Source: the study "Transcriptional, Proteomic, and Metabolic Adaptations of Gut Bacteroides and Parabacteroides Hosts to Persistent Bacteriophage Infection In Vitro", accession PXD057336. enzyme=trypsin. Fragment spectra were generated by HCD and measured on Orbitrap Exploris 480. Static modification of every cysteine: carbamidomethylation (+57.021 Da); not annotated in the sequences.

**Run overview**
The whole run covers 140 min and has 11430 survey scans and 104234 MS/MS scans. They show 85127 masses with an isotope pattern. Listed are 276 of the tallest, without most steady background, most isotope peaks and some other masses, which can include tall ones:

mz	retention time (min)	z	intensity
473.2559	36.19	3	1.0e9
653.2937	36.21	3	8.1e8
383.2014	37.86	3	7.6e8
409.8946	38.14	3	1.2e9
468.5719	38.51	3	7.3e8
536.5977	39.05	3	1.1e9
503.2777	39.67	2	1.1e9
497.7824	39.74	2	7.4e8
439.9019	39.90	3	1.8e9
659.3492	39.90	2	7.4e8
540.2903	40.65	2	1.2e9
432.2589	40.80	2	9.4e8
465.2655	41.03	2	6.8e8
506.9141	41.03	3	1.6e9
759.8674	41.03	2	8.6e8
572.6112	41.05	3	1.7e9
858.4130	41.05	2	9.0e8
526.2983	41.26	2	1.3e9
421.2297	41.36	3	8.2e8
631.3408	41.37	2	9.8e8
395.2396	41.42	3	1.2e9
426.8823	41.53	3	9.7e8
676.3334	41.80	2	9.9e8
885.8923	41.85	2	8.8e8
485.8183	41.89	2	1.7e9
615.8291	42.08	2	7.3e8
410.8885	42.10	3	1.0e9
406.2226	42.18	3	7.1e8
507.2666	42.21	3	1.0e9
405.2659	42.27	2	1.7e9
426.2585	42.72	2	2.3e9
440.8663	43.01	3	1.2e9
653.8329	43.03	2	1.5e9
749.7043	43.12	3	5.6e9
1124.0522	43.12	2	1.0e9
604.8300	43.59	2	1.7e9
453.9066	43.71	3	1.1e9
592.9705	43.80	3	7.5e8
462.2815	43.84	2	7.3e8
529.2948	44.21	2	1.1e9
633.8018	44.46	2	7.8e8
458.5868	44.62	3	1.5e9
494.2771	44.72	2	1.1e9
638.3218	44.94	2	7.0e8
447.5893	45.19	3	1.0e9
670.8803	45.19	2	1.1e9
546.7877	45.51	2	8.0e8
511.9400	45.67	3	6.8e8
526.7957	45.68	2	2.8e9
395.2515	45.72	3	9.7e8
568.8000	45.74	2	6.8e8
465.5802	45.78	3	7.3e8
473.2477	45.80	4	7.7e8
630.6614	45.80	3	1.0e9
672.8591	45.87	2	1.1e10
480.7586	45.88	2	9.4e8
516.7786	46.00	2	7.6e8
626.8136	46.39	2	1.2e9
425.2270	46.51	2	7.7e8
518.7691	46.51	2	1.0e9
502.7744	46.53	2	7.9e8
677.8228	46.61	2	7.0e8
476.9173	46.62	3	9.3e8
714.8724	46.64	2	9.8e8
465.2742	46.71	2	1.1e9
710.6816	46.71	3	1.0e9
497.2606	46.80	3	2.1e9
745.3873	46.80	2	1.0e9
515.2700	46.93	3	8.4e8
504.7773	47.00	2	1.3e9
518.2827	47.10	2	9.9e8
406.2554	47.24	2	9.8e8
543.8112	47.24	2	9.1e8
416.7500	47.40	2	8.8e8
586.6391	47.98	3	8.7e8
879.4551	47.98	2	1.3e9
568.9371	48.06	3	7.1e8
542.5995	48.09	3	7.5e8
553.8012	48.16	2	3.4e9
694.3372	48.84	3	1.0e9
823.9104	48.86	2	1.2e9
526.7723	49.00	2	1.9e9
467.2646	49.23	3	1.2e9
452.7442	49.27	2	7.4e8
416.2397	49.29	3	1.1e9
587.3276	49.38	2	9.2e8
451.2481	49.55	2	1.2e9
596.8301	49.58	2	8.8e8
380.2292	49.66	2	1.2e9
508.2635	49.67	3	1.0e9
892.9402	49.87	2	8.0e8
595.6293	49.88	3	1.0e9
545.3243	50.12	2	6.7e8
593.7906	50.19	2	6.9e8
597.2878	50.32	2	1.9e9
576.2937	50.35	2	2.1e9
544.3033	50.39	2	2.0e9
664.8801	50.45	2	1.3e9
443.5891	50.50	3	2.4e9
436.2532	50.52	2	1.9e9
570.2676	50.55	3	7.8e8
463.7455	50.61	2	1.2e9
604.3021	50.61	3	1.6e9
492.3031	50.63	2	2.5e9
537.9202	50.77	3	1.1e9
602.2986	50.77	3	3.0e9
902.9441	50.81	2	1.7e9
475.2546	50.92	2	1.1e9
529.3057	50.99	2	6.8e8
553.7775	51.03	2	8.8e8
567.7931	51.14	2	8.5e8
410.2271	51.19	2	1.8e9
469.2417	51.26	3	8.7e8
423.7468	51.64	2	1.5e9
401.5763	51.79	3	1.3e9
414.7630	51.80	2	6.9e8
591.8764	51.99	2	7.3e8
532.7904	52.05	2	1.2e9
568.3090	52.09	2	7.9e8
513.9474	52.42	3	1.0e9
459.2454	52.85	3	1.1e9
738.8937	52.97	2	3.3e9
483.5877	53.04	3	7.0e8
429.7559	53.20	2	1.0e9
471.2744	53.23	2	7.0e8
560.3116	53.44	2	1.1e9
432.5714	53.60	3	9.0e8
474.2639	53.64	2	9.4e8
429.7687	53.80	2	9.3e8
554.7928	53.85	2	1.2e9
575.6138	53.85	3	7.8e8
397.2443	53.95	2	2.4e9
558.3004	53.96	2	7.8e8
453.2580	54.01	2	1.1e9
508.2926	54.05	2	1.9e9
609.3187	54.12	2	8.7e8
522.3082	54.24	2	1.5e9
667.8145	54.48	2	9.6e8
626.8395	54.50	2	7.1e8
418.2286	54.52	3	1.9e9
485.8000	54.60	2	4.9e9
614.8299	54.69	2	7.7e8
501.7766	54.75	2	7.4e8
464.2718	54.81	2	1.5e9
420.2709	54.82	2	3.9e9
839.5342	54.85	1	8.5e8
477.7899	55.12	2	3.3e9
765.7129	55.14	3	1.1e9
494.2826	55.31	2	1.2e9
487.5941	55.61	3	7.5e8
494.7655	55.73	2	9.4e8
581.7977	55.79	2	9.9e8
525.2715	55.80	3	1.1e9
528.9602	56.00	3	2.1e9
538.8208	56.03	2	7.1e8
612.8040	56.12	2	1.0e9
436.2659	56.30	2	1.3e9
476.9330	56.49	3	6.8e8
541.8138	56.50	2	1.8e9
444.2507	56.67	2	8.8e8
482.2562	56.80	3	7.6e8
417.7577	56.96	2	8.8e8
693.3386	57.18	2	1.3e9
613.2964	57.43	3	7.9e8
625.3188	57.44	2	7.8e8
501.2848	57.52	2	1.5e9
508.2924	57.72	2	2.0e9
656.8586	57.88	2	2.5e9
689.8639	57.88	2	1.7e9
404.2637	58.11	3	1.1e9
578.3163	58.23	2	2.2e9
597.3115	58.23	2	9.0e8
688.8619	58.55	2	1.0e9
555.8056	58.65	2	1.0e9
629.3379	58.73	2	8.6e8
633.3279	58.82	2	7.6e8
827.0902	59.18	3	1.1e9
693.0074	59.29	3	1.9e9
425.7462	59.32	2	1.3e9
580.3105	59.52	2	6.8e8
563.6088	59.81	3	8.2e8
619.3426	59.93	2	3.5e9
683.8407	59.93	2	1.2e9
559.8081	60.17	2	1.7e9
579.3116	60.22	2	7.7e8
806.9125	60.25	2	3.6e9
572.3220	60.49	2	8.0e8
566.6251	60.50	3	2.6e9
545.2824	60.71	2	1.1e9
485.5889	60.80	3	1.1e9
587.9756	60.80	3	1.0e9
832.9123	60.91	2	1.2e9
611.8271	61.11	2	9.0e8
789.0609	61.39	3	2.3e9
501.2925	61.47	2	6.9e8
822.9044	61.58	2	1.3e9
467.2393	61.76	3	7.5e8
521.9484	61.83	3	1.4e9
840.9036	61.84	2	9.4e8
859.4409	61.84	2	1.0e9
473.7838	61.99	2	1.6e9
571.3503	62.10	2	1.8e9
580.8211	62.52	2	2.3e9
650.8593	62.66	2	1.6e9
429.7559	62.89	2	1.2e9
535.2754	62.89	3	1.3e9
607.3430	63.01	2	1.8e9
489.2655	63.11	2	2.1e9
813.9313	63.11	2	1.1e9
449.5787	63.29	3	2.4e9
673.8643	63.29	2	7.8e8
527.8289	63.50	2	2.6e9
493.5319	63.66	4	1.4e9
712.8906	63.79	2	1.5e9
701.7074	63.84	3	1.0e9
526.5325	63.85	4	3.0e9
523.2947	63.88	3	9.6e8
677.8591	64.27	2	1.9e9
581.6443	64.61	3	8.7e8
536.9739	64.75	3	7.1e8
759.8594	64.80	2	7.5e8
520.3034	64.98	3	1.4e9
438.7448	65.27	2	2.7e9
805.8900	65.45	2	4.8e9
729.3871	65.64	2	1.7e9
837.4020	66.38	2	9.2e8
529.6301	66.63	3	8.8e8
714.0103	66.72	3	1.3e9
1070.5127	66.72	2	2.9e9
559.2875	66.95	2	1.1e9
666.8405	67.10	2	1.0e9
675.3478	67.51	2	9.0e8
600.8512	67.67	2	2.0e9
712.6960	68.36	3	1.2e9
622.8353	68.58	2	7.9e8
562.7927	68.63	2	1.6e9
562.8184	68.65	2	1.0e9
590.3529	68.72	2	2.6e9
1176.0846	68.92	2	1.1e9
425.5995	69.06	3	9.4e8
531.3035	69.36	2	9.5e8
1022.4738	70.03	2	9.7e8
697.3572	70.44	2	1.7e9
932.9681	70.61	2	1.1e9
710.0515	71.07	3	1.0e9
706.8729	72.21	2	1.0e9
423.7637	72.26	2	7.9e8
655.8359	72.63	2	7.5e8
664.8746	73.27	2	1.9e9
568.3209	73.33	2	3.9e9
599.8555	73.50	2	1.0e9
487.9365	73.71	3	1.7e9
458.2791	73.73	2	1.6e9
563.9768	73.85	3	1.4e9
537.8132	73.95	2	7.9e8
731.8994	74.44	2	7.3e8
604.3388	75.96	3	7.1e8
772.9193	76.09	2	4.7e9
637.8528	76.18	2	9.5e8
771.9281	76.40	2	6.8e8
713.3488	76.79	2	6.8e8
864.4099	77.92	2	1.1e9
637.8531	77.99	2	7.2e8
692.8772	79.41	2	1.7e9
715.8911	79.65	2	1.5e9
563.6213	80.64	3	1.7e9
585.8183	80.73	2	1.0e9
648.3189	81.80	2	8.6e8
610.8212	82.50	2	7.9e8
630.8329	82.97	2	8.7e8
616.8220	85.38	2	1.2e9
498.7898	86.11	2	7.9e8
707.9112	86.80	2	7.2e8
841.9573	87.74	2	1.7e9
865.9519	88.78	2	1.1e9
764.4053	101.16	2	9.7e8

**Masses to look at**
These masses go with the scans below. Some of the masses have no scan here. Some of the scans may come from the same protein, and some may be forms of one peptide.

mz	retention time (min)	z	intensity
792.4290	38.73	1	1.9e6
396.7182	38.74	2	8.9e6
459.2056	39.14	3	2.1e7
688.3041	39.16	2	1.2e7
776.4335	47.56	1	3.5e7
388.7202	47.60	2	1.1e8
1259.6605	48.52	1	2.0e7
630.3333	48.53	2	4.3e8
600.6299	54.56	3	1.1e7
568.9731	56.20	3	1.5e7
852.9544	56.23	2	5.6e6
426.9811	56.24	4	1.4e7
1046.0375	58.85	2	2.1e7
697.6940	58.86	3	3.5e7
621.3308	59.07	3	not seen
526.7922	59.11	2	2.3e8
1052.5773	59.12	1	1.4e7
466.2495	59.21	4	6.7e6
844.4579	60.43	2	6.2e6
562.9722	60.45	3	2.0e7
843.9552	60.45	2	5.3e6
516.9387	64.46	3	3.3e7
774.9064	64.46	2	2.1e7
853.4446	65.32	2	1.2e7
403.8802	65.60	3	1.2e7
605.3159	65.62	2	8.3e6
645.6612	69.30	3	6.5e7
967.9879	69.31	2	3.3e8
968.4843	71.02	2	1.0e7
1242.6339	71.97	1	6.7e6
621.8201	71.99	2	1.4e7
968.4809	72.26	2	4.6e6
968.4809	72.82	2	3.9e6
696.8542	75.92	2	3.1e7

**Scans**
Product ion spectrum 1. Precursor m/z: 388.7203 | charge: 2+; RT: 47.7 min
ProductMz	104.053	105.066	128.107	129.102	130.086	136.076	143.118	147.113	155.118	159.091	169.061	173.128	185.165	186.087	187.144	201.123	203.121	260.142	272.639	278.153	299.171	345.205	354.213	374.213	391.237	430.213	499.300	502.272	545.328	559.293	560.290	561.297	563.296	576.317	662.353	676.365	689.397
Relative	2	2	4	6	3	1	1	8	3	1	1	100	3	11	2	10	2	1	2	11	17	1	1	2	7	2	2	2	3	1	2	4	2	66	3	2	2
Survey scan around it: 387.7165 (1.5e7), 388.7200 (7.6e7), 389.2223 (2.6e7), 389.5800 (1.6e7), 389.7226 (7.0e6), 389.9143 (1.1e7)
Annotation: {"147.113": "y1", "278.153": "y2", "391.237": "y3", "576.317": "y5", "689.397": "y6", "345.205": "y6++", "201.123": "b2", "129.102": "y1-H2O", "130.086": "y1-NH3", "260.142": "y2-H2O", "374.213": "y3-NH3", "502.272": "y4-NH3", "559.293": "y5-NH3", "173.128": "a2", "186.087": "GQ internal", "299.171": "IGQ internal", "430.213": "GQLM internal", "104.053": "M immonium"}
Peptide candidates:
  SIGQLMK	confident
Protein: Serine--tRNA ligase (DWX27_15105, A0A412P6T2, Bacteroides intestinalis)

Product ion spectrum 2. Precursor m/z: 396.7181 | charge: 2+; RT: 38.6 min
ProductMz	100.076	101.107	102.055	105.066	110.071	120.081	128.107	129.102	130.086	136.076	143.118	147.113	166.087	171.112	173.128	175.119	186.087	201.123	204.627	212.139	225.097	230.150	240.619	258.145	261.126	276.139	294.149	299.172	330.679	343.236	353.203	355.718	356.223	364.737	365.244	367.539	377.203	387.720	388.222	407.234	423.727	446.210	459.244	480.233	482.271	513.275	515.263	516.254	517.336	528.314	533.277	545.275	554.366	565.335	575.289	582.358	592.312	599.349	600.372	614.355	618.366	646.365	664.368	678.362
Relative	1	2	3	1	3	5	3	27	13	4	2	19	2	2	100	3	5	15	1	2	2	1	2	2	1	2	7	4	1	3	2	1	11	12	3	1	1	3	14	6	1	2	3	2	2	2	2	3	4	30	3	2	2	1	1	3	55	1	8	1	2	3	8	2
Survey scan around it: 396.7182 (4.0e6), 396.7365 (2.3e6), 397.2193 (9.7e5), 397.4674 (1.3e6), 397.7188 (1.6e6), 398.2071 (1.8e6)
Compared with scan 1, the neutral mass is about 16.00 Da heavier. Recurring here: scan 1's b2 and y1. Shifted by that mass, divided by the ion's charge: that scan's y2 to 294.149, y3 to 407.234, y5 to 592.312, y6++ to 353.203.
Annotation: {"147.113": "y1", "294.149": "y2", "407.234": "y3", "592.312": "y5", "353.203": "y6++", "201.123": "b2", "258.145": "b3", "129.102": "y1-H2O", "130.086": "y1-NH3", "276.139": "y2-H2O", "343.236": "y3-CH4SO", "528.314": "y5-CH4SO", "575.289": "y5-NH3", "173.128": "a2", "230.150": "a3", "143.118": "IG-CO internal", "171.112": "IG internal", "186.087": "GQ internal", "261.126": "LM(+15.99) internal", "299.172": "IGQ internal", "446.210": "GQLM(+15.99) internal", "101.107": "K immonium"}
Peptide candidates:
  SIGQLM(+15.99)K	confident
Protein: Serine--tRNA ligase (DWX27_15105, A0A412P6T2, Bacteroides intestinalis)

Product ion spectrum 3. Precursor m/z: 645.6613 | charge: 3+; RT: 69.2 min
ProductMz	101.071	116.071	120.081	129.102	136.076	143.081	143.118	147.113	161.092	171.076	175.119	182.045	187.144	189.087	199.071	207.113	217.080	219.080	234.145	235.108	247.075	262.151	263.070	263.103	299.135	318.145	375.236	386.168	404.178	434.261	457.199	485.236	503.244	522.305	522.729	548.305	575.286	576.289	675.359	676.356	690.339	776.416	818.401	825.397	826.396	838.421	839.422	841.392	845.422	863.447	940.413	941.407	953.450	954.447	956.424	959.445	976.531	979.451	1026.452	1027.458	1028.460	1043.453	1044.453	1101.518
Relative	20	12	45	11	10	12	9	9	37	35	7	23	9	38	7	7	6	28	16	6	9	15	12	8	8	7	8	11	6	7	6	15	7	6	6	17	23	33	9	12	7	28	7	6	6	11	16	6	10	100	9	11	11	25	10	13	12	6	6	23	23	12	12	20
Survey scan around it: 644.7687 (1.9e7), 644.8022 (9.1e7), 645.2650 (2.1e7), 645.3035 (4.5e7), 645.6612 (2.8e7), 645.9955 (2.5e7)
Annotation: {"147.113": "y1", "234.145": "y2", "434.261": "y4", "548.305": "y5", "776.416": "y7", "863.447": "y8", "976.531": "y9", "189.087": "b2", "404.178": "b4", "503.244": "b5", "959.445": "b9", "129.102": "y1-H2O", "171.076": "b2-H2O", "299.135": "b3-H2O", "386.168": "b4-H2O", "485.236": "b5-H2O", "161.092": "a2", "101.071": "Q immonium"}
Peptide candidates:
  STQSVLDNNLSEVNSISK	confident
Protein: Serine--tRNA ligase (DWX27_15105, A0A412P6T2, Bacteroides intestinalis)

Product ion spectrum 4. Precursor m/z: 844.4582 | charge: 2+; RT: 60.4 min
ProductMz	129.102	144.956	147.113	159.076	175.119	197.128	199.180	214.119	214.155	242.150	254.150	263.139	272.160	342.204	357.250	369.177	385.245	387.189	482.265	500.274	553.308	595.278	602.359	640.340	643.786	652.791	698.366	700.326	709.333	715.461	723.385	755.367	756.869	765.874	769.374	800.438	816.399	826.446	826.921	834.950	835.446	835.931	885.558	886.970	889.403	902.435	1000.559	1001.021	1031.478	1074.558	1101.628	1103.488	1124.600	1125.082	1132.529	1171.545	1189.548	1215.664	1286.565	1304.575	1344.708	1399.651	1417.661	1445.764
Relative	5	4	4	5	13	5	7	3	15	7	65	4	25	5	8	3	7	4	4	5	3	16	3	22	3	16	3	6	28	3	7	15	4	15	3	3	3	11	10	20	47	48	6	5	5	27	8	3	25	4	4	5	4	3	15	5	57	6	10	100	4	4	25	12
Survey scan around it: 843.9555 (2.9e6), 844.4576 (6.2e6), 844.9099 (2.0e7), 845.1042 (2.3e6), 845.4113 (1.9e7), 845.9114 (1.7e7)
Annotation: {"147.113": "y1", "602.359": "y5", "885.558": "y8", "1000.559": "y9", "1101.628": "y10", "1215.664": "y11", "1344.708": "y12", "1445.764": "y13", "723.385": "y13++", "242.150": "b2", "129.102": "y1-H2O", "214.155": "a2", "834.950": "precursor-H2O++", "835.446": "precursor-NH3++"}
Peptide candidates:
  QITENTDAVIRGLEK at M+1	leaning
Protein: Serine--tRNA ligase (DWX27_15105, A0A412P6T2, Bacteroides intestinalis), if the peptide is right

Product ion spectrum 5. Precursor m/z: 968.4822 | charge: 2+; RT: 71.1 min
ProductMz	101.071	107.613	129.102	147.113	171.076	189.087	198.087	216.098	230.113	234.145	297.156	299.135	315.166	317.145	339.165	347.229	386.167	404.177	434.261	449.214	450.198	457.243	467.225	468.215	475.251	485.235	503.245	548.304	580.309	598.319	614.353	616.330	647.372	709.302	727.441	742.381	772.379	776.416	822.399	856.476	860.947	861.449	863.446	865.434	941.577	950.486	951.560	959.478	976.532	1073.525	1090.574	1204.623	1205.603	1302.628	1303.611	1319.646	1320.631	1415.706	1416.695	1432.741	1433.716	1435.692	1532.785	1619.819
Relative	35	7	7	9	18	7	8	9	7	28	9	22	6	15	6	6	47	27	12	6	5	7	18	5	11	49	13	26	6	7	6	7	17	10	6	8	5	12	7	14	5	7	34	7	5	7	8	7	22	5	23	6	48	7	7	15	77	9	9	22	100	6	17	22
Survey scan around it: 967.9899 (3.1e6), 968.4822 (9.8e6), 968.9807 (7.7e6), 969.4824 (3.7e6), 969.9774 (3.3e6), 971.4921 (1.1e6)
Compared with scan 3, the neutral mass is about 0.99 Da heavier. Recurring here: scan 3's b5, y1, y2, y4, y5, y7, y8 and y9.
Annotation: {"147.113": "y1", "234.145": "y2", "347.229": "y3", "434.261": "y4", "548.304": "y5", "647.372": "y6", "776.416": "y7", "863.446": "y8", "976.532": "y9", "1090.574": "y10", "1205.603": "y11", "1320.631": "y12", "1433.716": "y13", "1532.785": "y14", "1619.819": "y15", "189.087": "b2", "317.145": "b3", "404.177": "b4", "503.245": "b5", "616.330": "b6", "129.102": "y1-H2O", "1302.628": "y12-H2O", "1303.611": "y12-NH3", "1415.706": "y13-H2O", "1416.695": "y13-NH3", "865.434": "y16-H2O++", "171.076": "b2-H2O", "299.135": "b3-H2O", "386.167": "b4-H2O", "485.235": "b5-H2O", "598.319": "b6-H2O", "475.251": "a5", "959.478": "precursor-H2O++", "198.087": "QS-H2O internal", "216.098": "QS internal", "230.113": "TQ internal", "297.156": "QSV-H2O internal", "315.166": "QSV internal", "101.071": "Q immonium"}
Peptide candidates:
  STQSVLDN(+0.98)NLSEVNSISK	fairly confident
  STQSVLDNN(+0.98)LSEVNSISK	doubtful
Too few site-determining ions to place the modification firmly.
Protein: Serine--tRNA ligase (DWX27_15105, A0A412P6T2, Bacteroides intestinalis)

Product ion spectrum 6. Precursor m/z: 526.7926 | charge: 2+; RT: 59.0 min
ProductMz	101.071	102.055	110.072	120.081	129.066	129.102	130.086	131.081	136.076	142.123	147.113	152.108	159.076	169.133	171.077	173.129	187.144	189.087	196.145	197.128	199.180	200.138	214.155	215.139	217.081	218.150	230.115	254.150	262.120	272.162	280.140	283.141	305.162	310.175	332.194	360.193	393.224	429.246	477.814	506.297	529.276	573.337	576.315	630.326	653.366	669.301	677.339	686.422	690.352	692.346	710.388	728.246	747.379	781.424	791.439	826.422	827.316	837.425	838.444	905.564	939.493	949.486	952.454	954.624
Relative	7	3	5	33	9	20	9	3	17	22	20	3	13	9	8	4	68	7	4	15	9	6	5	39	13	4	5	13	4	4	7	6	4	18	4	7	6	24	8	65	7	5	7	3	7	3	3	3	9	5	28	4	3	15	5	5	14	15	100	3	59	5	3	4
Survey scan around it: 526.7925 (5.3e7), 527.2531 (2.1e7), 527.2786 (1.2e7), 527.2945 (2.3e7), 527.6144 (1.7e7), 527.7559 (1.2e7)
Annotation: {"147.113": "y1", "310.175": "y2", "506.297": "y4", "653.366": "y5", "710.388": "y6", "781.424": "y7", "838.444": "y8", "939.493": "y9", "215.139": "b2", "272.162": "b3", "129.102": "y1-H2O", "130.086": "y1-NH3", "197.128": "b2-H2O", "254.150": "b3-H2O", "529.276": "b6-H2O", "187.144": "a2", "101.071": "GA-CO internal", "129.066": "GA internal", "131.081": "TG-CO internal", "159.076": "TG internal", "230.115": "TGA internal", "360.193": "PVY internal", "120.081": "F immonium", "136.076": "Y immonium"}
Peptide candidates:
  ITGAGFPVYK	confident
Protein: Serine--tRNA ligase (DWX27_15105, A0A412P6T2, Bacteroides intestinalis)
Probable second peptide in the scan: TDFNFPGQK [z=2] - b2 217.081, y3 332.194, y4 429.246, y5 576.315, y6 690.352, y7 837.425, y8 952.454

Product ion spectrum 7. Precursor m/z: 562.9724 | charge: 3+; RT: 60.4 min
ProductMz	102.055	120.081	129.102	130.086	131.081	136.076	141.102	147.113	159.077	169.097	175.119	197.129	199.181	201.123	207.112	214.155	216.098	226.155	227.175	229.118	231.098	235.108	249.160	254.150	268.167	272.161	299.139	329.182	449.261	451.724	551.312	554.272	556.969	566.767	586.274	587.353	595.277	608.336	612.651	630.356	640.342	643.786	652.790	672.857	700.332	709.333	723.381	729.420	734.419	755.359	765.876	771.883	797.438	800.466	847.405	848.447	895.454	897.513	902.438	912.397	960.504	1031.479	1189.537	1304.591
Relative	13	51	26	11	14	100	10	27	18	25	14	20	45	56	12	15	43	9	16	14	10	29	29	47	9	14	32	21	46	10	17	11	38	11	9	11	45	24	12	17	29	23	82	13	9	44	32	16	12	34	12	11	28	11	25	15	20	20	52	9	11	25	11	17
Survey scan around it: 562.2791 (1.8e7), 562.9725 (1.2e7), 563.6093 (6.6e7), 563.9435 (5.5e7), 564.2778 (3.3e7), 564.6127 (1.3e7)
Annotation: {"147.113": "y1", "551.312": "y10++", "608.336": "y11++", "672.857": "y12++", "723.381": "y13++", "129.102": "y1-H2O", "130.086": "y1-NH3", "214.155": "a2", "556.969": "precursor-H2O+++", "102.055": "E immonium"}
Peptide candidates:
  QITENTDAVIRGLEK	fairly confident
Protein: Serine--tRNA ligase (DWX27_15105, A0A412P6T2, Bacteroides intestinalis)
Probable second peptide in the scan: GTLIDGTEFDSSYKR [z=3] - b2 159.077, y1 175.119, b3 272.161, y5 640.342, y7 902.438, y8 1031.479, y10 1189.537

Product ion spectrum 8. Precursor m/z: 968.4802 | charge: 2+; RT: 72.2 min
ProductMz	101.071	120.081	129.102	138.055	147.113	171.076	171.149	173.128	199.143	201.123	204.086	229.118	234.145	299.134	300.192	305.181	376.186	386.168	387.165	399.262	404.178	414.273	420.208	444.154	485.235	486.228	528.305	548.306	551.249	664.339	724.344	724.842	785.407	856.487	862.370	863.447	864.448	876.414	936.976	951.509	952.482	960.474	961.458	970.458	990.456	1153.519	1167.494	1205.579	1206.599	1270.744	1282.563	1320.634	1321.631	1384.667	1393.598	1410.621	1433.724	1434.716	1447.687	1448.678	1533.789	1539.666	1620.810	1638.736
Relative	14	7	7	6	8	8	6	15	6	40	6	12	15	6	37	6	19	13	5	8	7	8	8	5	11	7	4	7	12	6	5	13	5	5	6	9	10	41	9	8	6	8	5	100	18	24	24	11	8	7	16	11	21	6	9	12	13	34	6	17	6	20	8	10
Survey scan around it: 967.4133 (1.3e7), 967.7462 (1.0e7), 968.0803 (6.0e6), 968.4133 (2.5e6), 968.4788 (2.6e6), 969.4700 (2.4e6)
Annotation: {"147.113": "y1", "234.145": "y2", "548.306": "y5", "863.447": "y8", "1320.634": "y12", "1433.724": "y13", "404.178": "b4", "129.102": "y1-H2O", "171.076": "b2-H2O", "299.134": "b3-H2O", "386.168": "b4-H2O", "485.235": "b5-H2O", "376.186": "a4", "101.071": "Q immonium", "864.448": "y8 13C"}
Peptide candidates:
  STQSVLDN(+0.98)NLSEVNSISK	tentative
  STQSVLDNN(+0.98)LSEVNSISK	tentative
Too few site-determining ions to place the modification firmly.
Protein: Serine--tRNA ligase (DWX27_15105, A0A412P6T2, Bacteroides intestinalis)

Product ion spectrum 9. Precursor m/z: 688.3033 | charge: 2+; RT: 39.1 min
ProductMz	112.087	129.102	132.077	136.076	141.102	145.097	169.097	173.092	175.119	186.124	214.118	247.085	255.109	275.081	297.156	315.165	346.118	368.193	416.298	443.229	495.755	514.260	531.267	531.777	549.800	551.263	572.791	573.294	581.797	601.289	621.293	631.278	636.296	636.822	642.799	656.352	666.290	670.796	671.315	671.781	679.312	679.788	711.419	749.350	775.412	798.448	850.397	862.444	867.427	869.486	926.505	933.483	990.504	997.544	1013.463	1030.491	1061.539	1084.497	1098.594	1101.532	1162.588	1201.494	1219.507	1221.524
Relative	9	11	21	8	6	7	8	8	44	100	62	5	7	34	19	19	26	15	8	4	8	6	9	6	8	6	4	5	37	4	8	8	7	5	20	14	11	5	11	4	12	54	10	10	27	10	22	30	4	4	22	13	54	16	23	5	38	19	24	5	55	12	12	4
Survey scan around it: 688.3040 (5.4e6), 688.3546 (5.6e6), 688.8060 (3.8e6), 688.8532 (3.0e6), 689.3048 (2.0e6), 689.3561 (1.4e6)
Annotation: {"175.119": "y1", "867.427": "y6", "1030.491": "y7", "1101.532": "y8", "551.263": "y8++", "631.278": "y9++", "275.081": "b2", "346.118": "b3", "1201.494": "b9", "621.293": "y4-NH3", "749.350": "y5-NH3", "850.397": "y6-NH3", "1013.463": "y7-NH3", "1084.497": "y8-NH3", "247.085": "a2", "679.788": "precursor-NH3++", "112.087": "R-NH3 immonium", "136.076": "Y immonium"}
Peptide candidates:
  NCAYTQCFRR	confident
Protein: Serine--tRNA ligase (DWX27_15105, A0A412P6T2, Bacteroides intestinalis)
Probable second peptide in the scan: NVTAGASPM(+15.99)DIKR [z=2] - b2 214.118, b3 315.165, y3 416.298, b6 514.260, b7 601.289, y6 775.412, y7 862.444, y8 933.483, y9 990.504, y10 1061.539, y11 1162.588

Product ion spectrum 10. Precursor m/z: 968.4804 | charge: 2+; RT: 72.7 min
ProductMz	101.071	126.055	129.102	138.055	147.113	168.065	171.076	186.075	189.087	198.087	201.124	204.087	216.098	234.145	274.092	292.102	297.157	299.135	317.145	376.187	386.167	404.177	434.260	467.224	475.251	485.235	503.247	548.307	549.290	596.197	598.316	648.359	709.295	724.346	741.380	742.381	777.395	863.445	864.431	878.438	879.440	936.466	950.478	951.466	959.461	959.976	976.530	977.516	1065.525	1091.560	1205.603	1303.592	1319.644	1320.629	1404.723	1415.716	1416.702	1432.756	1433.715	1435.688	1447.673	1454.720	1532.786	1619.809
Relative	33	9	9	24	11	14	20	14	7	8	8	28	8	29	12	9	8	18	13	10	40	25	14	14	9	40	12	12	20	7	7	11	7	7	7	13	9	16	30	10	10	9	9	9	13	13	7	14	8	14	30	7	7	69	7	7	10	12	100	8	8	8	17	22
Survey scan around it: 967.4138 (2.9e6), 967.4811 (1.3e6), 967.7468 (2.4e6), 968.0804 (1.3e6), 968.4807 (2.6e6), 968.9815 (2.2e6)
The same precursor as scan 5, but 2 min later. A modification may sit on another residue here, which would move the fragments between the two sites. The peaks in common include that scan's y1, y2, y4, y11, y12, y13, y14 and y15.
Annotation: {"147.113": "y1", "234.145": "y2", "434.260": "y4", "549.290": "y5", "648.359": "y6", "777.395": "y7", "864.431": "y8", "977.516": "y9", "1091.560": "y10", "1205.603": "y11", "1320.629": "y12", "1433.715": "y13", "1532.786": "y14", "1619.809": "y15", "189.087": "b2", "317.145": "b3", "404.177": "b4", "503.247": "b5", "129.102": "y1-H2O", "1303.592": "y12-NH3", "171.076": "b2-H2O", "299.135": "b3-H2O", "386.167": "b4-H2O", "485.235": "b5-H2O", "598.316": "b6-H2O", "475.251": "a5", "198.087": "QS-H2O internal", "201.124": "LS internal", "216.098": "QS internal", "101.071": "Q immonium"}
Peptide candidates:
  STQSVLDNNLSEVN(+0.98)SISK	confident
Protein: Serine--tRNA ligase (DWX27_15105, A0A412P6T2, Bacteroides intestinalis)

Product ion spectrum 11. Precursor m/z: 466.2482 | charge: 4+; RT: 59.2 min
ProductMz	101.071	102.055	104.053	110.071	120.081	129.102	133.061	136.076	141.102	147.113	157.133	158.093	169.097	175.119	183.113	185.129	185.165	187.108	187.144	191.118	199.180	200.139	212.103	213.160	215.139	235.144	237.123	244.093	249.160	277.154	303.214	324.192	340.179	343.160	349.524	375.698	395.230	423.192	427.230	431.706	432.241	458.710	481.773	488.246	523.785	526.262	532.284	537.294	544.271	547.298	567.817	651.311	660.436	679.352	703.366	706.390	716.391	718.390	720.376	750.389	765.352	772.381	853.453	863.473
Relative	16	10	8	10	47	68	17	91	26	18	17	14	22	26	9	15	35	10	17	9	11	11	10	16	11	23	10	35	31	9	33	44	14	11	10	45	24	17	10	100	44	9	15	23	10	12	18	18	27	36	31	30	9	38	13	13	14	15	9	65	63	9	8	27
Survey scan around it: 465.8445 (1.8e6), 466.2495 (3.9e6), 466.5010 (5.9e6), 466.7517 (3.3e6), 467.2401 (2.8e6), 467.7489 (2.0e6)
Annotation: {"175.119": "y1", "303.214": "y2", "532.284": "y4", "679.352": "y5", "340.179": "y5++", "750.389": "y6", "375.698": "y6++", "863.473": "y7", "432.241": "y7++", "481.773": "y8++", "544.271": "b5", "772.381": "b7", "537.294": "y9-NH3++", "526.262": "b5-H2O", "158.093": "a2", "343.160": "DQV internal", "101.071": "Q immonium", "102.055": "E immonium", "120.081": "F immonium"}
Peptide candidates:
  NAKETIDQVIAFNDKR	confident
Protein: Serine--tRNA ligase (DWX27_15105, A0A412P6T2, Bacteroides intestinalis)

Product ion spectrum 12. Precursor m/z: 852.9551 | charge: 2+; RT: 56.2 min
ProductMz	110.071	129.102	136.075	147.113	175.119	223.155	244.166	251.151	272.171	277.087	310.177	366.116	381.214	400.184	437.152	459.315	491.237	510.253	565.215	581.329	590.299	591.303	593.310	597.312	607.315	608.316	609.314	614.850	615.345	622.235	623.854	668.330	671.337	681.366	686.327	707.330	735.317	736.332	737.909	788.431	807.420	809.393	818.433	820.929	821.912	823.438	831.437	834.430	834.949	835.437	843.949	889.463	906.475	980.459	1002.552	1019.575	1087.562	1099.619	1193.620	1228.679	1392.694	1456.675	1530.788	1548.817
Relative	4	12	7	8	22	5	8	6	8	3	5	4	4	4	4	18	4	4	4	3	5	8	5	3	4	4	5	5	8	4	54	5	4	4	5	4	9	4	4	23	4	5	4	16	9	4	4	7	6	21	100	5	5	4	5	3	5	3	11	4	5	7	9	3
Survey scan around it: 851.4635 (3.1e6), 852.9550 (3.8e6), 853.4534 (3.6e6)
Annotation: {"175.119": "y1", "459.315": "y3", "1019.575": "y8", "623.854": "y10++", "681.366": "y11++", "737.909": "y12++", "788.431": "y13++", "686.327": "b6", "1530.788": "b13", "818.433": "y6-NH3", "889.463": "y7-NH3", "1002.552": "y8-NH3", "1228.679": "y10-H2O", "614.850": "y10-H2O++", "615.345": "y10-NH3++", "668.330": "b6-H2O", "843.949": "precursor-H2O++"}
Peptide candidates:
  ETIDQVIAFNDKRR	confident
Protein: Serine--tRNA ligase (DWX27_15105, A0A412P6T2, Bacteroides intestinalis)

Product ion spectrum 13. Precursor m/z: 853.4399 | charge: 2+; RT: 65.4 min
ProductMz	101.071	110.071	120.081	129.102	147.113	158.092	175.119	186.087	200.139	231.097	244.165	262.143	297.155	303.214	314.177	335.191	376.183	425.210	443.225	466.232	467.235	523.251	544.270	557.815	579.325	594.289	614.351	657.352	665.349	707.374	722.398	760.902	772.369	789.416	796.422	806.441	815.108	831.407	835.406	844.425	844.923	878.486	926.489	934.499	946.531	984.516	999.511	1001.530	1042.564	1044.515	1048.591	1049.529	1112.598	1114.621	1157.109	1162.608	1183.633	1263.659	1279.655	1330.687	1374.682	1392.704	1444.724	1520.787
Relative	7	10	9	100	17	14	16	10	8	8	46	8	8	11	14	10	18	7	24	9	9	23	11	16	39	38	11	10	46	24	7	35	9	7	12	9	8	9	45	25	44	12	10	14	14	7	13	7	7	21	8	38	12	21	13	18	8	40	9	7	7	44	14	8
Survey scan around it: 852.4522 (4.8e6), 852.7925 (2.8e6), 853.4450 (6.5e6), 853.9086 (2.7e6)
Against scan 11, this peptide measures about 156.10 Da lighter. Recurring here: scan 11's b5. Shifted by that mass: scan 11's y2 to 147.113 (y1 here), y4 to 376.183 (y3 here), y5 to 523.251 (y4 here), y6 to 594.289 (y5 here), y7 to 707.374 (y6 here).
Annotation: {"147.113": "y1", "262.143": "y2", "376.183": "y3", "523.251": "y4", "594.289": "y5", "707.374": "y6", "806.441": "y7", "934.499": "y8", "1049.529": "y9", "1162.608": "y10", "1263.659": "y11", "1392.704": "y12", "1520.787": "y13", "760.902": "y13++", "796.422": "y14++", "186.087": "b2", "314.177": "b3", "443.225": "b4", "544.270": "b5", "657.352": "b6", "999.511": "b9", "1112.598": "b10", "1183.633": "b11", "1330.687": "b12", "1444.724": "b13", "129.102": "y1-H2O", "789.416": "y7-NH3", "1374.682": "y12-H2O", "297.155": "b3-NH3", "425.210": "b4-H2O", "158.092": "a2", "844.425": "precursor-H2O++", "844.923": "precursor-NH3++", "200.139": "AK internal", "231.097": "ET internal", "101.071": "Q immonium", "120.081": "F immonium"}
Peptide candidates:
  NAKETIDQVIAFNDK	confident
Protein: Serine--tRNA ligase (DWX27_15105, A0A412P6T2, Bacteroides intestinalis)

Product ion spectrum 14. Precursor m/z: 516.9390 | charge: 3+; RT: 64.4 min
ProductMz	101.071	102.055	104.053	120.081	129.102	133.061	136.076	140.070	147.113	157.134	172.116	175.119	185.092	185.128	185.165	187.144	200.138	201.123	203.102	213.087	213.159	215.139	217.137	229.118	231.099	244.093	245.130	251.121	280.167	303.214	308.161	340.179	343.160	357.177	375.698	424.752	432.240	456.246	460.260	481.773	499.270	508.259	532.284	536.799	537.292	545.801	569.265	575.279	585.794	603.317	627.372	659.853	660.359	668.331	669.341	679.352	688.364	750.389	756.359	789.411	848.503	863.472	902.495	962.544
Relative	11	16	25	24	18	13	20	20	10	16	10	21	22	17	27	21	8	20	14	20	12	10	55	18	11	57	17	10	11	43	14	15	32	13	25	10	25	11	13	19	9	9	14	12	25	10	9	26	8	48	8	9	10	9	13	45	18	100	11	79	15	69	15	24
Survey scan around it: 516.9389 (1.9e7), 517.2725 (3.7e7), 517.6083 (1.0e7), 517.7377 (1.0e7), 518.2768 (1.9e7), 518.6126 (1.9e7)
Relative to scan 12, this peptide measures about 156.10 Da lighter. Recurring here: scan 12's y1. Moved by the same mass, divided by the ion's charge: that scan's y3 to 303.214 (y2 here), y8 to 863.472 (y7 here), y10++ to 545.801 (y9++ here), y11++ to 603.317 (y10++ here), y12++ to 659.853 (y11++ here).
Annotation: {"175.119": "y1", "303.214": "y2", "532.284": "y4", "679.352": "y5", "340.179": "y5++", "750.389": "y6", "375.698": "y6++", "863.472": "y7", "432.240": "y7++", "962.544": "y8", "481.773": "y8++", "545.801": "y9++", "603.317": "y10++", "659.853": "y11++", "231.099": "b2", "536.799": "y9-H2O++", "537.292": "y9-NH3++", "213.087": "b2-H2O", "668.331": "b6-H2O", "102.055": "a1", "203.102": "a2", "157.134": "IA-CO internal", "185.128": "IA internal", "185.165": "VI-CO internal", "187.144": "TI-CO internal", "201.123": "ID-CO internal", "213.159": "VI internal", "215.139": "TI internal", "229.118": "ID internal", "244.093": "DQ internal", "343.160": "DQV internal", "357.177": "IDQ internal", "456.246": "IDQV internal", "101.071": "Q immonium", "120.081": "F immonium", "660.359": "y11++ 13C"}
Peptide candidates:
  ETIDQVIAFNDKR	confident
Protein: Serine--tRNA ligase (DWX27_15105, A0A412P6T2, Bacteroides intestinalis)

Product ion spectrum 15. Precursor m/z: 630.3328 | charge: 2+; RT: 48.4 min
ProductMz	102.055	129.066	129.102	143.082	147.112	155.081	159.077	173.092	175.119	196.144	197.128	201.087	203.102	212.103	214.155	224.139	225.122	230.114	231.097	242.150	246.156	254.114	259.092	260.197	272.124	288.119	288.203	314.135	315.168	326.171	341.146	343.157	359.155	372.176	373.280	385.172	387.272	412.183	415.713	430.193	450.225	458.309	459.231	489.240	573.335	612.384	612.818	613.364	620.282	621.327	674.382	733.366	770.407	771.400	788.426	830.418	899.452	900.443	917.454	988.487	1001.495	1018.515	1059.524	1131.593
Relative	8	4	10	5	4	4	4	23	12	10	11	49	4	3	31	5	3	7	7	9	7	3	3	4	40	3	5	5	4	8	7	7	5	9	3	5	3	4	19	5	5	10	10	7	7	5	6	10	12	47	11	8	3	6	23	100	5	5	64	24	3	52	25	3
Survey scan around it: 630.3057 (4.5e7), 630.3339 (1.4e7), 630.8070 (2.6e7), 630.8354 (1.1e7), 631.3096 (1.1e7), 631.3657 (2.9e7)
Annotation: {"175.119": "y1", "288.203": "y2", "387.272": "y3", "458.309": "y4", "573.335": "y5", "674.382": "y6", "788.426": "y7", "1018.515": "y9", "1131.593": "y10", "242.150": "b2", "770.407": "y7-H2O", "771.400": "y7-NH3", "899.452": "y8-H2O", "900.443": "y8-NH3", "1001.495": "y9-NH3", "224.139": "b2-H2O", "225.122": "b2-NH3", "326.171": "b3-NH3", "214.155": "a2", "621.327": "precursor-H2O++", "203.102": "TE-CO internal", "231.097": "TE internal", "288.119": "TDA internal", "102.055": "E immonium"}
Peptide candidates:
  QITENTDAVIR	confident
Protein: Serine--tRNA ligase (DWX27_15105, A0A412P6T2, Bacteroides intestinalis)
Probable second peptide in the scan: AEAASPLMNEAR [z=2] - b2 201.087, y2 246.156, b3 272.124, b5 430.193, y4 489.240, y5 620.282, y6 733.366, y7 830.418, y8 917.454, y9 988.487, y10 1059.524

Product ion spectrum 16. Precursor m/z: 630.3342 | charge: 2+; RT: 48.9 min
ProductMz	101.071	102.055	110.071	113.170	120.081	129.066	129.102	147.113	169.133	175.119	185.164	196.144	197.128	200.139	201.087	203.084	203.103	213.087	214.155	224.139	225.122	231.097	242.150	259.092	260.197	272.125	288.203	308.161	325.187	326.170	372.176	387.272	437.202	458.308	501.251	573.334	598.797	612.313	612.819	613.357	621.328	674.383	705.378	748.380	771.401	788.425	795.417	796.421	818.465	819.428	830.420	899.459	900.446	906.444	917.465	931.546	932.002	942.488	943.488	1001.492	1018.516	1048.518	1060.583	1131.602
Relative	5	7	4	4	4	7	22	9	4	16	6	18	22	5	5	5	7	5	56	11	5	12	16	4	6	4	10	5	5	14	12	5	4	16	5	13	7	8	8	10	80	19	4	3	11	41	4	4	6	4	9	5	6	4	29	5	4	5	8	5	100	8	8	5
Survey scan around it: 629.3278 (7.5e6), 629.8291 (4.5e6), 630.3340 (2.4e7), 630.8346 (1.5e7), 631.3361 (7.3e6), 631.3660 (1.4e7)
Same precursor as scan 15 and at about the same time. The peaks in common include scan 15's y2, y3, y4, y5, y6, y7, y9 and y10.
Annotation: {"175.119": "y1", "288.203": "y2", "387.272": "y3", "458.308": "y4", "573.334": "y5", "674.383": "y6", "788.425": "y7", "917.465": "y8", "1018.516": "y9", "1131.602": "y10", "242.150": "b2", "771.401": "y7-NH3", "899.459": "y8-H2O", "900.446": "y8-NH3", "1001.492": "y9-NH3", "501.251": "y9-NH3++", "224.139": "b2-H2O", "225.122": "b2-NH3", "325.187": "b3-H2O", "326.170": "b3-NH3", "101.071": "a1", "214.155": "a2", "621.328": "precursor-H2O++", "203.103": "TE-CO internal", "213.087": "TE-H2O internal", "231.097": "TE internal", "102.055": "E immonium"}
Peptide candidates:
  QITENTDAVIR	confident
Protein: Serine--tRNA ligase (DWX27_15105, A0A412P6T2, Bacteroides intestinalis)

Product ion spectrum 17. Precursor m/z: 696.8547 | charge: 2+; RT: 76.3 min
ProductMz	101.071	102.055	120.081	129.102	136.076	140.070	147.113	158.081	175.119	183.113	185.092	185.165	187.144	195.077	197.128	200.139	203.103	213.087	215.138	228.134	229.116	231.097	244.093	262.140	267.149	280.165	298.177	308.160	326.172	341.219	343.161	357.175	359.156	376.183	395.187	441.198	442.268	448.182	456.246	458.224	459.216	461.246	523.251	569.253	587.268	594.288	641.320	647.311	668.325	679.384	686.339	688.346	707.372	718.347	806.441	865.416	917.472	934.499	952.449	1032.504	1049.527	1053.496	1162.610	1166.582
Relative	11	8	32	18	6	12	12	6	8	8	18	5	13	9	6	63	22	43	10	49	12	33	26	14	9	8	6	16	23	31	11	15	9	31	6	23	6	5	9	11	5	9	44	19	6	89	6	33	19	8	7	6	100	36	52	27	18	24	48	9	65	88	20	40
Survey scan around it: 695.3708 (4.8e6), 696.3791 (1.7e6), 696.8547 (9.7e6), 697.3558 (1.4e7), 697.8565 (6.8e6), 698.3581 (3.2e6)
Relative to scan 14, the neutral mass is about 156.10 Da lighter. The peaks in common include scan 14's b2. Shifted by that mass: scan 14's y2 to 147.113 (y1 here), y4 to 376.183 (y3 here), y5 to 523.251 (y4 here), y6 to 594.288 (y5 here), y7 to 707.372 (y6 here).
Annotation: {"147.113": "y1", "262.140": "y2", "376.183": "y3", "523.251": "y4", "594.288": "y5", "707.372": "y6", "806.441": "y7", "934.499": "y8", "1049.527": "y9", "1162.610": "y10", "231.097": "b2", "587.268": "b5", "686.339": "b6", "129.102": "y1-H2O", "359.156": "y3-NH3", "917.472": "y8-NH3", "1032.504": "y9-NH3", "213.087": "b2-H2O", "326.172": "b3-H2O", "441.198": "b4-H2O", "569.253": "b5-H2O", "668.325": "b6-H2O", "102.055": "a1", "203.103": "a2", "688.346": "precursor-NH3++", "187.144": "TI-CO internal", "197.128": "TI-H2O internal", "200.139": "QV-CO internal", "215.138": "TI internal", "228.134": "QV internal", "229.116": "ID internal", "244.093": "DQ internal", "341.219": "QVI internal", "343.161": "DQV internal", "357.175": "IDQ internal", "448.182": "AFND internal", "456.246": "IDQV internal", "458.224": "TIDQ internal", "101.071": "Q immonium", "120.081": "F immonium"}
Peptide candidates:
  ETIDQVIAFNDK	confident
Protein: Serine--tRNA ligase (DWX27_15105, A0A412P6T2, Bacteroides intestinalis)

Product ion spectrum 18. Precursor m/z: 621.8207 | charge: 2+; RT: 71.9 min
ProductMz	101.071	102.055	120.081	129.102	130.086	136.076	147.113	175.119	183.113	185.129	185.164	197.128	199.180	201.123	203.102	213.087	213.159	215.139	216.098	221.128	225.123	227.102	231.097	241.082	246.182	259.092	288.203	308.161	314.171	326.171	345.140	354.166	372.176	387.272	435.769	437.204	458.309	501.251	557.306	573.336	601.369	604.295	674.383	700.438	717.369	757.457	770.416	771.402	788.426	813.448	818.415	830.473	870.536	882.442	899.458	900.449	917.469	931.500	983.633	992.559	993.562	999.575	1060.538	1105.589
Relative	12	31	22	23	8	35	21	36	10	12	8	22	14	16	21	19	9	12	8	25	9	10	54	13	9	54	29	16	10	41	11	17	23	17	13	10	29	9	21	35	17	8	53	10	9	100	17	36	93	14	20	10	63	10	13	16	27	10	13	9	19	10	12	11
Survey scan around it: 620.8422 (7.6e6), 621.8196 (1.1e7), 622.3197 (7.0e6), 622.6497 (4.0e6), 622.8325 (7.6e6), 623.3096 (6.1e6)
Against scan 15, the neutral mass is about 17.02 Da lighter. Shared peaks include that scan's y1, y2, y3, y4, y5, y6 and y7. Shifted by that mass: that scan's b2 to 225.123.
Annotation: {"175.119": "y1", "288.203": "y2", "387.272": "y3", "458.309": "y4", "573.336": "y5", "674.383": "y6", "788.426": "y7", "917.469": "y8", "225.123": "b2", "326.171": "b3", "770.416": "y7-H2O", "771.402": "y7-NH3", "899.458": "y8-H2O", "900.449": "y8-NH3", "501.251": "y9-NH3++", "308.161": "b3-H2O", "437.204": "b4-H2O", "197.128": "a2", "345.140": "TEN internal", "101.071": "Q immonium", "102.055": "E immonium"}
Peptide candidates:
  (-17.03)-QITENTDAVIR	confident
Protein: Serine--tRNA ligase (DWX27_15105, A0A412P6T2, Bacteroides intestinalis)

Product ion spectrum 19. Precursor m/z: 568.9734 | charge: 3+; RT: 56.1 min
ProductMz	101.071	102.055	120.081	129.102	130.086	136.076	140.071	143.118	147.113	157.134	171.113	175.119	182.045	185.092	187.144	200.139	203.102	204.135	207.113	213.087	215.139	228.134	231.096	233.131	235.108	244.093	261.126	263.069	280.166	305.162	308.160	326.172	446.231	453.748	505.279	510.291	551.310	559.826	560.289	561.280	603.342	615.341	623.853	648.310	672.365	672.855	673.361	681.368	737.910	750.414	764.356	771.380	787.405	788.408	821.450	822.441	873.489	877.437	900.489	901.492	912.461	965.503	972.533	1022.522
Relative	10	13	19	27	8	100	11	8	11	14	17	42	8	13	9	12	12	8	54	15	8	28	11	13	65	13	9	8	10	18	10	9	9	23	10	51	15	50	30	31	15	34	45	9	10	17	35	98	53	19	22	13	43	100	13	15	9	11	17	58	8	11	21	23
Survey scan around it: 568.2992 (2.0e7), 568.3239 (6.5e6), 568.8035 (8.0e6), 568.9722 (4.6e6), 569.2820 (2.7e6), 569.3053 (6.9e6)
Same neutral mass as scan 12, in a different charge state and at about the same time. The peaks in common include that scan's y1, y10++, y11++ and y12++.
Annotation: {"175.119": "y1", "453.748": "y7++", "510.291": "y8++", "559.826": "y9++", "623.853": "y10++", "681.368": "y11++", "737.910": "y12++", "231.096": "b2", "551.310": "y9-NH3++", "615.341": "y10-NH3++", "672.365": "y11-H2O++", "672.855": "y11-NH3++", "213.087": "b2-H2O", "326.172": "b3-H2O", "102.055": "a1", "203.102": "a2", "101.071": "Q immonium", "120.081": "F immonium"}
Peptide candidates:
  ETIDQVIAFNDKRR	confident
Protein: Serine--tRNA ligase (DWX27_15105, A0A412P6T2, Bacteroides intestinalis)
Probable second peptide in the scan: LGGSAFAQSLGK [z=2] - y1 147.113, b2 171.113, y2 204.135, b3 228.134, y6 603.342, y7 750.414, y8 821.450, y10 965.503, y11 1022.522

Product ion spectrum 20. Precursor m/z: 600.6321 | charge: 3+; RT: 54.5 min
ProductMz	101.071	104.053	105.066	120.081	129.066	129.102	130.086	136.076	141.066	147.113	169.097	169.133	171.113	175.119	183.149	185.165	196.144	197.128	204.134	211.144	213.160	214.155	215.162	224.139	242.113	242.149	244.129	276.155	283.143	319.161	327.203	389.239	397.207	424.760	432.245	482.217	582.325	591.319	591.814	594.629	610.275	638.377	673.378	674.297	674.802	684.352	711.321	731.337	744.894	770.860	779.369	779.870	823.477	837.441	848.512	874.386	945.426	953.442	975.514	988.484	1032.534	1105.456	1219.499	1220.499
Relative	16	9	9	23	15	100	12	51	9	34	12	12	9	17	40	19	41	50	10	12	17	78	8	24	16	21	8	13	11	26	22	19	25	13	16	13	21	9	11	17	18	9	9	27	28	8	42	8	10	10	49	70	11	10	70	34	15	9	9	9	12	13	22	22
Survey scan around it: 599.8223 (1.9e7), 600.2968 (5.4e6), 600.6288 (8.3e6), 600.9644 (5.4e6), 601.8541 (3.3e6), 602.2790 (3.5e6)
Annotation: {"175.119": "y1", "482.217": "y3", "610.275": "y4", "711.321": "y5", "874.386": "y6", "945.426": "y7", "1105.456": "y8", "1219.499": "y9", "674.297": "y10++", "779.369": "y12++", "242.149": "b2", "770.860": "y12-NH3++", "224.139": "b2-H2O", "101.071": "a1", "214.155": "a2", "684.352": "PIKNCA internal", "120.081": "F immonium", "136.076": "Y immonium", "674.802": "y10++ 13C", "779.870": "y12++ 13C", "1220.499": "y9 13C"}
Peptide candidates:
  QLPIKNCAYTQCFR at M+1	confident
Protein: Serine--tRNA ligase (DWX27_15105, A0A412P6T2, Bacteroides intestinalis)

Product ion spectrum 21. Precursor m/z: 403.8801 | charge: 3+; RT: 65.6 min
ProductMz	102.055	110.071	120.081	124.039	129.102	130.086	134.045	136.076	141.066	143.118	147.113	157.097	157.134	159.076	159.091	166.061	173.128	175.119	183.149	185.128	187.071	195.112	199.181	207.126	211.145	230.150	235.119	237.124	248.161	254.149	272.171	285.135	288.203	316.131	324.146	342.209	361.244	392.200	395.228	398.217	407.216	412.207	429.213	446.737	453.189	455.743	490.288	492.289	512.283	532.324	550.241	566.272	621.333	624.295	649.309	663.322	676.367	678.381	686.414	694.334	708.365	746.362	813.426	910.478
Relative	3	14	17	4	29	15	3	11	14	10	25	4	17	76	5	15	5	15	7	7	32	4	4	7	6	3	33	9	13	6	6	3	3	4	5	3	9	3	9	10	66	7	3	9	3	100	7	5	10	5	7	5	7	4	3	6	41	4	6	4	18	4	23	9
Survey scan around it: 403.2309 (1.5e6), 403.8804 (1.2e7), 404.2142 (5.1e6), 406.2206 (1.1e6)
Annotation: {"147.113": "y1", "248.161": "y2", "361.244": "y3", "490.288": "y4", "676.367": "y5", "813.426": "y6", "407.216": "y6++", "910.478": "y7", "455.743": "y7++", "512.283": "y8++", "187.071": "b2", "129.102": "y1-H2O", "130.086": "y1-NH3", "230.150": "y2-H2O", "446.737": "y7-H2O++", "159.076": "a2", "157.134": "AL-CO internal", "183.149": "LP-CO internal", "185.128": "AL internal", "207.126": "PH-CO internal", "211.145": "LP internal", "235.119": "PH internal", "316.131": "WE internal", "324.146": "HW internal", "429.213": "WEL internal", "453.189": "HWE internal", "550.241": "PHWE internal", "566.272": "HWEL internal", "663.322": "PHWEL internal", "102.055": "E immonium", "110.071": "H immonium", "159.091": "W immonium"}
Peptide candidates:
  DALPHWELTK	confident
Protein: Serine--tRNA ligase (DWX27_15105, A0A412P6T2, Bacteroides intestinalis)

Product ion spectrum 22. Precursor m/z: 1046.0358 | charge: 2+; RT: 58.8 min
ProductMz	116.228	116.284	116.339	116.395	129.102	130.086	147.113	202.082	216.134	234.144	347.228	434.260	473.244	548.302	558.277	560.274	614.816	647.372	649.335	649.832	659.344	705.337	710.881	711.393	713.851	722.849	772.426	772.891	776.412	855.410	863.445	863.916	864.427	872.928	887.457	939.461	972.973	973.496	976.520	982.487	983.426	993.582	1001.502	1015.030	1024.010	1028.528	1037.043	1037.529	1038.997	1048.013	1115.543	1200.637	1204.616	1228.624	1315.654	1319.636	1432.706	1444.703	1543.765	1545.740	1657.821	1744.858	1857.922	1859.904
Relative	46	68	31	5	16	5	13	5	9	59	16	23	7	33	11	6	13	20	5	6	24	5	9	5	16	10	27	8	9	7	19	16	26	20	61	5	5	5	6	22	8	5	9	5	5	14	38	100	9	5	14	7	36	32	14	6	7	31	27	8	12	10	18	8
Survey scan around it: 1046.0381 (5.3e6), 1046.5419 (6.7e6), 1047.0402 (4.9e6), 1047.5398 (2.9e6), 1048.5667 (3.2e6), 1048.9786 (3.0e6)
Against scan 3, the neutral mass is about 156.09 Da heavier. Recurring here: that scan's y1, y2, y4, y5, y7, y8 and y9. Moved by the same mass: that scan's b4 to 560.274 (b5 here), b5 to 659.344 (b6 here), b9 to 1115.543 (b10 here).
Annotation: {"147.113": "y1", "234.144": "y2", "347.228": "y3", "434.260": "y4", "548.302": "y5", "647.372": "y6", "776.412": "y7", "863.445": "y8", "976.520": "y9", "1204.616": "y11", "1319.636": "y12", "1432.706": "y13", "473.244": "b4", "560.274": "b5", "659.344": "b6", "772.426": "b7", "887.457": "b8", "1001.502": "b9", "1115.543": "b10", "558.277": "b10++", "1228.624": "b11", "614.816": "b11++", "1315.654": "b12", "1444.703": "b13", "722.849": "b13++", "1543.765": "b14", "1657.821": "b15", "1744.858": "b16", "872.928": "b16++", "1857.922": "b17", "972.973": "b18++", "129.102": "y1-H2O", "130.086": "y1-NH3", "216.134": "y2-H2O", "649.335": "b12-H2O++", "713.851": "b13-H2O++", "863.916": "b16-H2O++", "1200.637": "a11", "1037.043": "precursor-H2O++", "1037.529": "precursor-NH3++", "202.082": "NS internal", "649.832": "b12-H2O++ 13C"}
Peptide candidates:
  RSTQSVLDNNLSEVNSISK	confident
Protein: Serine--tRNA ligase (DWX27_15105, A0A412P6T2, Bacteroides intestinalis)

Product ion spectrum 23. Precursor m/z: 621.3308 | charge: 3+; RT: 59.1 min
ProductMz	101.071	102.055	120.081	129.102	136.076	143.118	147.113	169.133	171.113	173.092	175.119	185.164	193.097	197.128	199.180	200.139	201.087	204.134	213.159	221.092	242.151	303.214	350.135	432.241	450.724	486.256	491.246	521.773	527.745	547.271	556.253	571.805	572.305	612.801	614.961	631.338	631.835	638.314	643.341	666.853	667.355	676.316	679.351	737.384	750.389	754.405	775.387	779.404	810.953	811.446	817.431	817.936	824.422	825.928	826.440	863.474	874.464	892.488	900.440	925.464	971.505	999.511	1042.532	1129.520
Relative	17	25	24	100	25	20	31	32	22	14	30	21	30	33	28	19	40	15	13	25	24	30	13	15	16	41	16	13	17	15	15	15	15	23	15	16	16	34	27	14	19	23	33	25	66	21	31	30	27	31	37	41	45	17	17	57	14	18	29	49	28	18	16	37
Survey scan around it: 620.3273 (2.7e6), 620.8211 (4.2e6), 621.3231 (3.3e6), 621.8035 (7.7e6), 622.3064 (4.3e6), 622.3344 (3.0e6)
Same neutral mass as scan 11, in a different charge state and at about the same time. The peaks in common include that scan's y1, y2, y5, y6, y7 and y7++.
Annotation: {"175.119": "y1", "303.214": "y2", "679.351": "y5", "750.389": "y6", "863.474": "y7", "432.241": "y7++", "874.464": "y15++", "900.440": "b8", "450.724": "b8++", "999.511": "b9", "101.071": "Q immonium", "102.055": "E immonium", "120.081": "F immonium"}
Peptide candidates:
  NAKETIDQVIAFNDKR	fairly confident
Protein: Serine--tRNA ligase (DWX27_15105, A0A412P6T2, Bacteroides intestinalis)
Probable second peptide in the scan: IGM(+15.99)TSVFSAEGK [z=2] - y1 147.113, b2 171.113, y2 204.134, y5 491.246, y6 638.314, y7 737.384, y9 925.464, y11 1129.520

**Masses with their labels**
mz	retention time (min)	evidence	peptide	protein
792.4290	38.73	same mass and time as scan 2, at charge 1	SIGQLM(+15.99)K	Serine--tRNA ligase (A0A412P6T2)
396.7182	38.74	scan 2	SIGQLM(+15.99)K	Serine--tRNA ligase (A0A412P6T2)
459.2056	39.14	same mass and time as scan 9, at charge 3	NCAYTQCFRR	Serine--tRNA ligase (A0A412P6T2)
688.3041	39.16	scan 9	NCAYTQCFRR	Serine--tRNA ligase (A0A412P6T2)
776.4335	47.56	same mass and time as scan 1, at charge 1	SIGQLMK	Serine--tRNA ligase (A0A412P6T2)
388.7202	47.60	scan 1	SIGQLMK	Serine--tRNA ligase (A0A412P6T2)
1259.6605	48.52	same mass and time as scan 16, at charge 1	QITENTDAVIR	Serine--tRNA ligase (A0A412P6T2)
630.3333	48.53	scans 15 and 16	QITENTDAVIR	Serine--tRNA ligase (A0A412P6T2)
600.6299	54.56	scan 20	QLPIKNCAYTQCFR at M+1	Serine--tRNA ligase (A0A412P6T2)
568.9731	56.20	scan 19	ETIDQVIAFNDKRR	Serine--tRNA ligase (A0A412P6T2)
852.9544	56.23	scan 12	ETIDQVIAFNDKRR	Serine--tRNA ligase (A0A412P6T2)
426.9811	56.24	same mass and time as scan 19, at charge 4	ETIDQVIAFNDKRR	Serine--tRNA ligase (A0A412P6T2)
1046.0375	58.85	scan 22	RSTQSVLDNNLSEVNSISK	Serine--tRNA ligase (A0A412P6T2)
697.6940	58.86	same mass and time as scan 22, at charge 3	RSTQSVLDNNLSEVNSISK	Serine--tRNA ligase (A0A412P6T2)
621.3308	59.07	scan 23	NAKETIDQVIAFNDKR	Serine--tRNA ligase (A0A412P6T2)
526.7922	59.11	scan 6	ITGAGFPVYK	Serine--tRNA ligase (A0A412P6T2)
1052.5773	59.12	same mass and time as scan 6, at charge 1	ITGAGFPVYK	Serine--tRNA ligase (A0A412P6T2)
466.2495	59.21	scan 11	NAKETIDQVIAFNDKR	Serine--tRNA ligase (A0A412P6T2)
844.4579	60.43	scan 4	QITENTDAVIRGLEK at M+1 (uncertain)	Serine--tRNA ligase (A0A412P6T2), if the peptide is right
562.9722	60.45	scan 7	QITENTDAVIRGLEK	Serine--tRNA ligase (A0A412P6T2)
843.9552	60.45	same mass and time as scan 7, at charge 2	QITENTDAVIRGLEK	Serine--tRNA ligase (A0A412P6T2)
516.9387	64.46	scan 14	ETIDQVIAFNDKR	Serine--tRNA ligase (A0A412P6T2)
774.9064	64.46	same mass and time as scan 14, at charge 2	ETIDQVIAFNDKR	Serine--tRNA ligase (A0A412P6T2)
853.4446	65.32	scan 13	NAKETIDQVIAFNDK	Serine--tRNA ligase (A0A412P6T2)
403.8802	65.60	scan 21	DALPHWELTK	Serine--tRNA ligase (A0A412P6T2)
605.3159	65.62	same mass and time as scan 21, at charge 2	DALPHWELTK	Serine--tRNA ligase (A0A412P6T2)
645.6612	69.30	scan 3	STQSVLDNNLSEVNSISK	Serine--tRNA ligase (A0A412P6T2)
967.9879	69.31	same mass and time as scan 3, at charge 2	STQSVLDNNLSEVNSISK	Serine--tRNA ligase (A0A412P6T2)
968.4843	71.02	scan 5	STQSVLDN(+0.98)NLSEVNSISK (site uncertain)	Serine--tRNA ligase (A0A412P6T2)
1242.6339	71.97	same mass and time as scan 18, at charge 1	(-17.03)-QITENTDAVIR	Serine--tRNA ligase (A0A412P6T2)
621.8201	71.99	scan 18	(-17.03)-QITENTDAVIR	Serine--tRNA ligase (A0A412P6T2)
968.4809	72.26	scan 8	STQSVLDN(+0.98)NLSEVNSISK (site uncertain)	Serine--tRNA ligase (A0A412P6T2)
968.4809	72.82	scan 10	STQSVLDNNLSEVN(+0.98)SISK	Serine--tRNA ligase (A0A412P6T2)
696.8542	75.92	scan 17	ETIDQVIAFNDK	Serine--tRNA ligase (A0A412P6T2)

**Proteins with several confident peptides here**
- Scans 1, 2, 3, 5, 6, 7, 8, 9, 10, 11, 12, 13, 14, 15, 16, 17, 18, 19, 20, 21, 22 and 23: 14 peptides of Serine--tRNA ligase (DWX27_15105, A0A412P6T2, Bacteroides intestinalis). These scans cover residues 6-20, 25-66, 140-149, 162-171 and 252-266 of its 424 residues. Scan 4 may belong here too.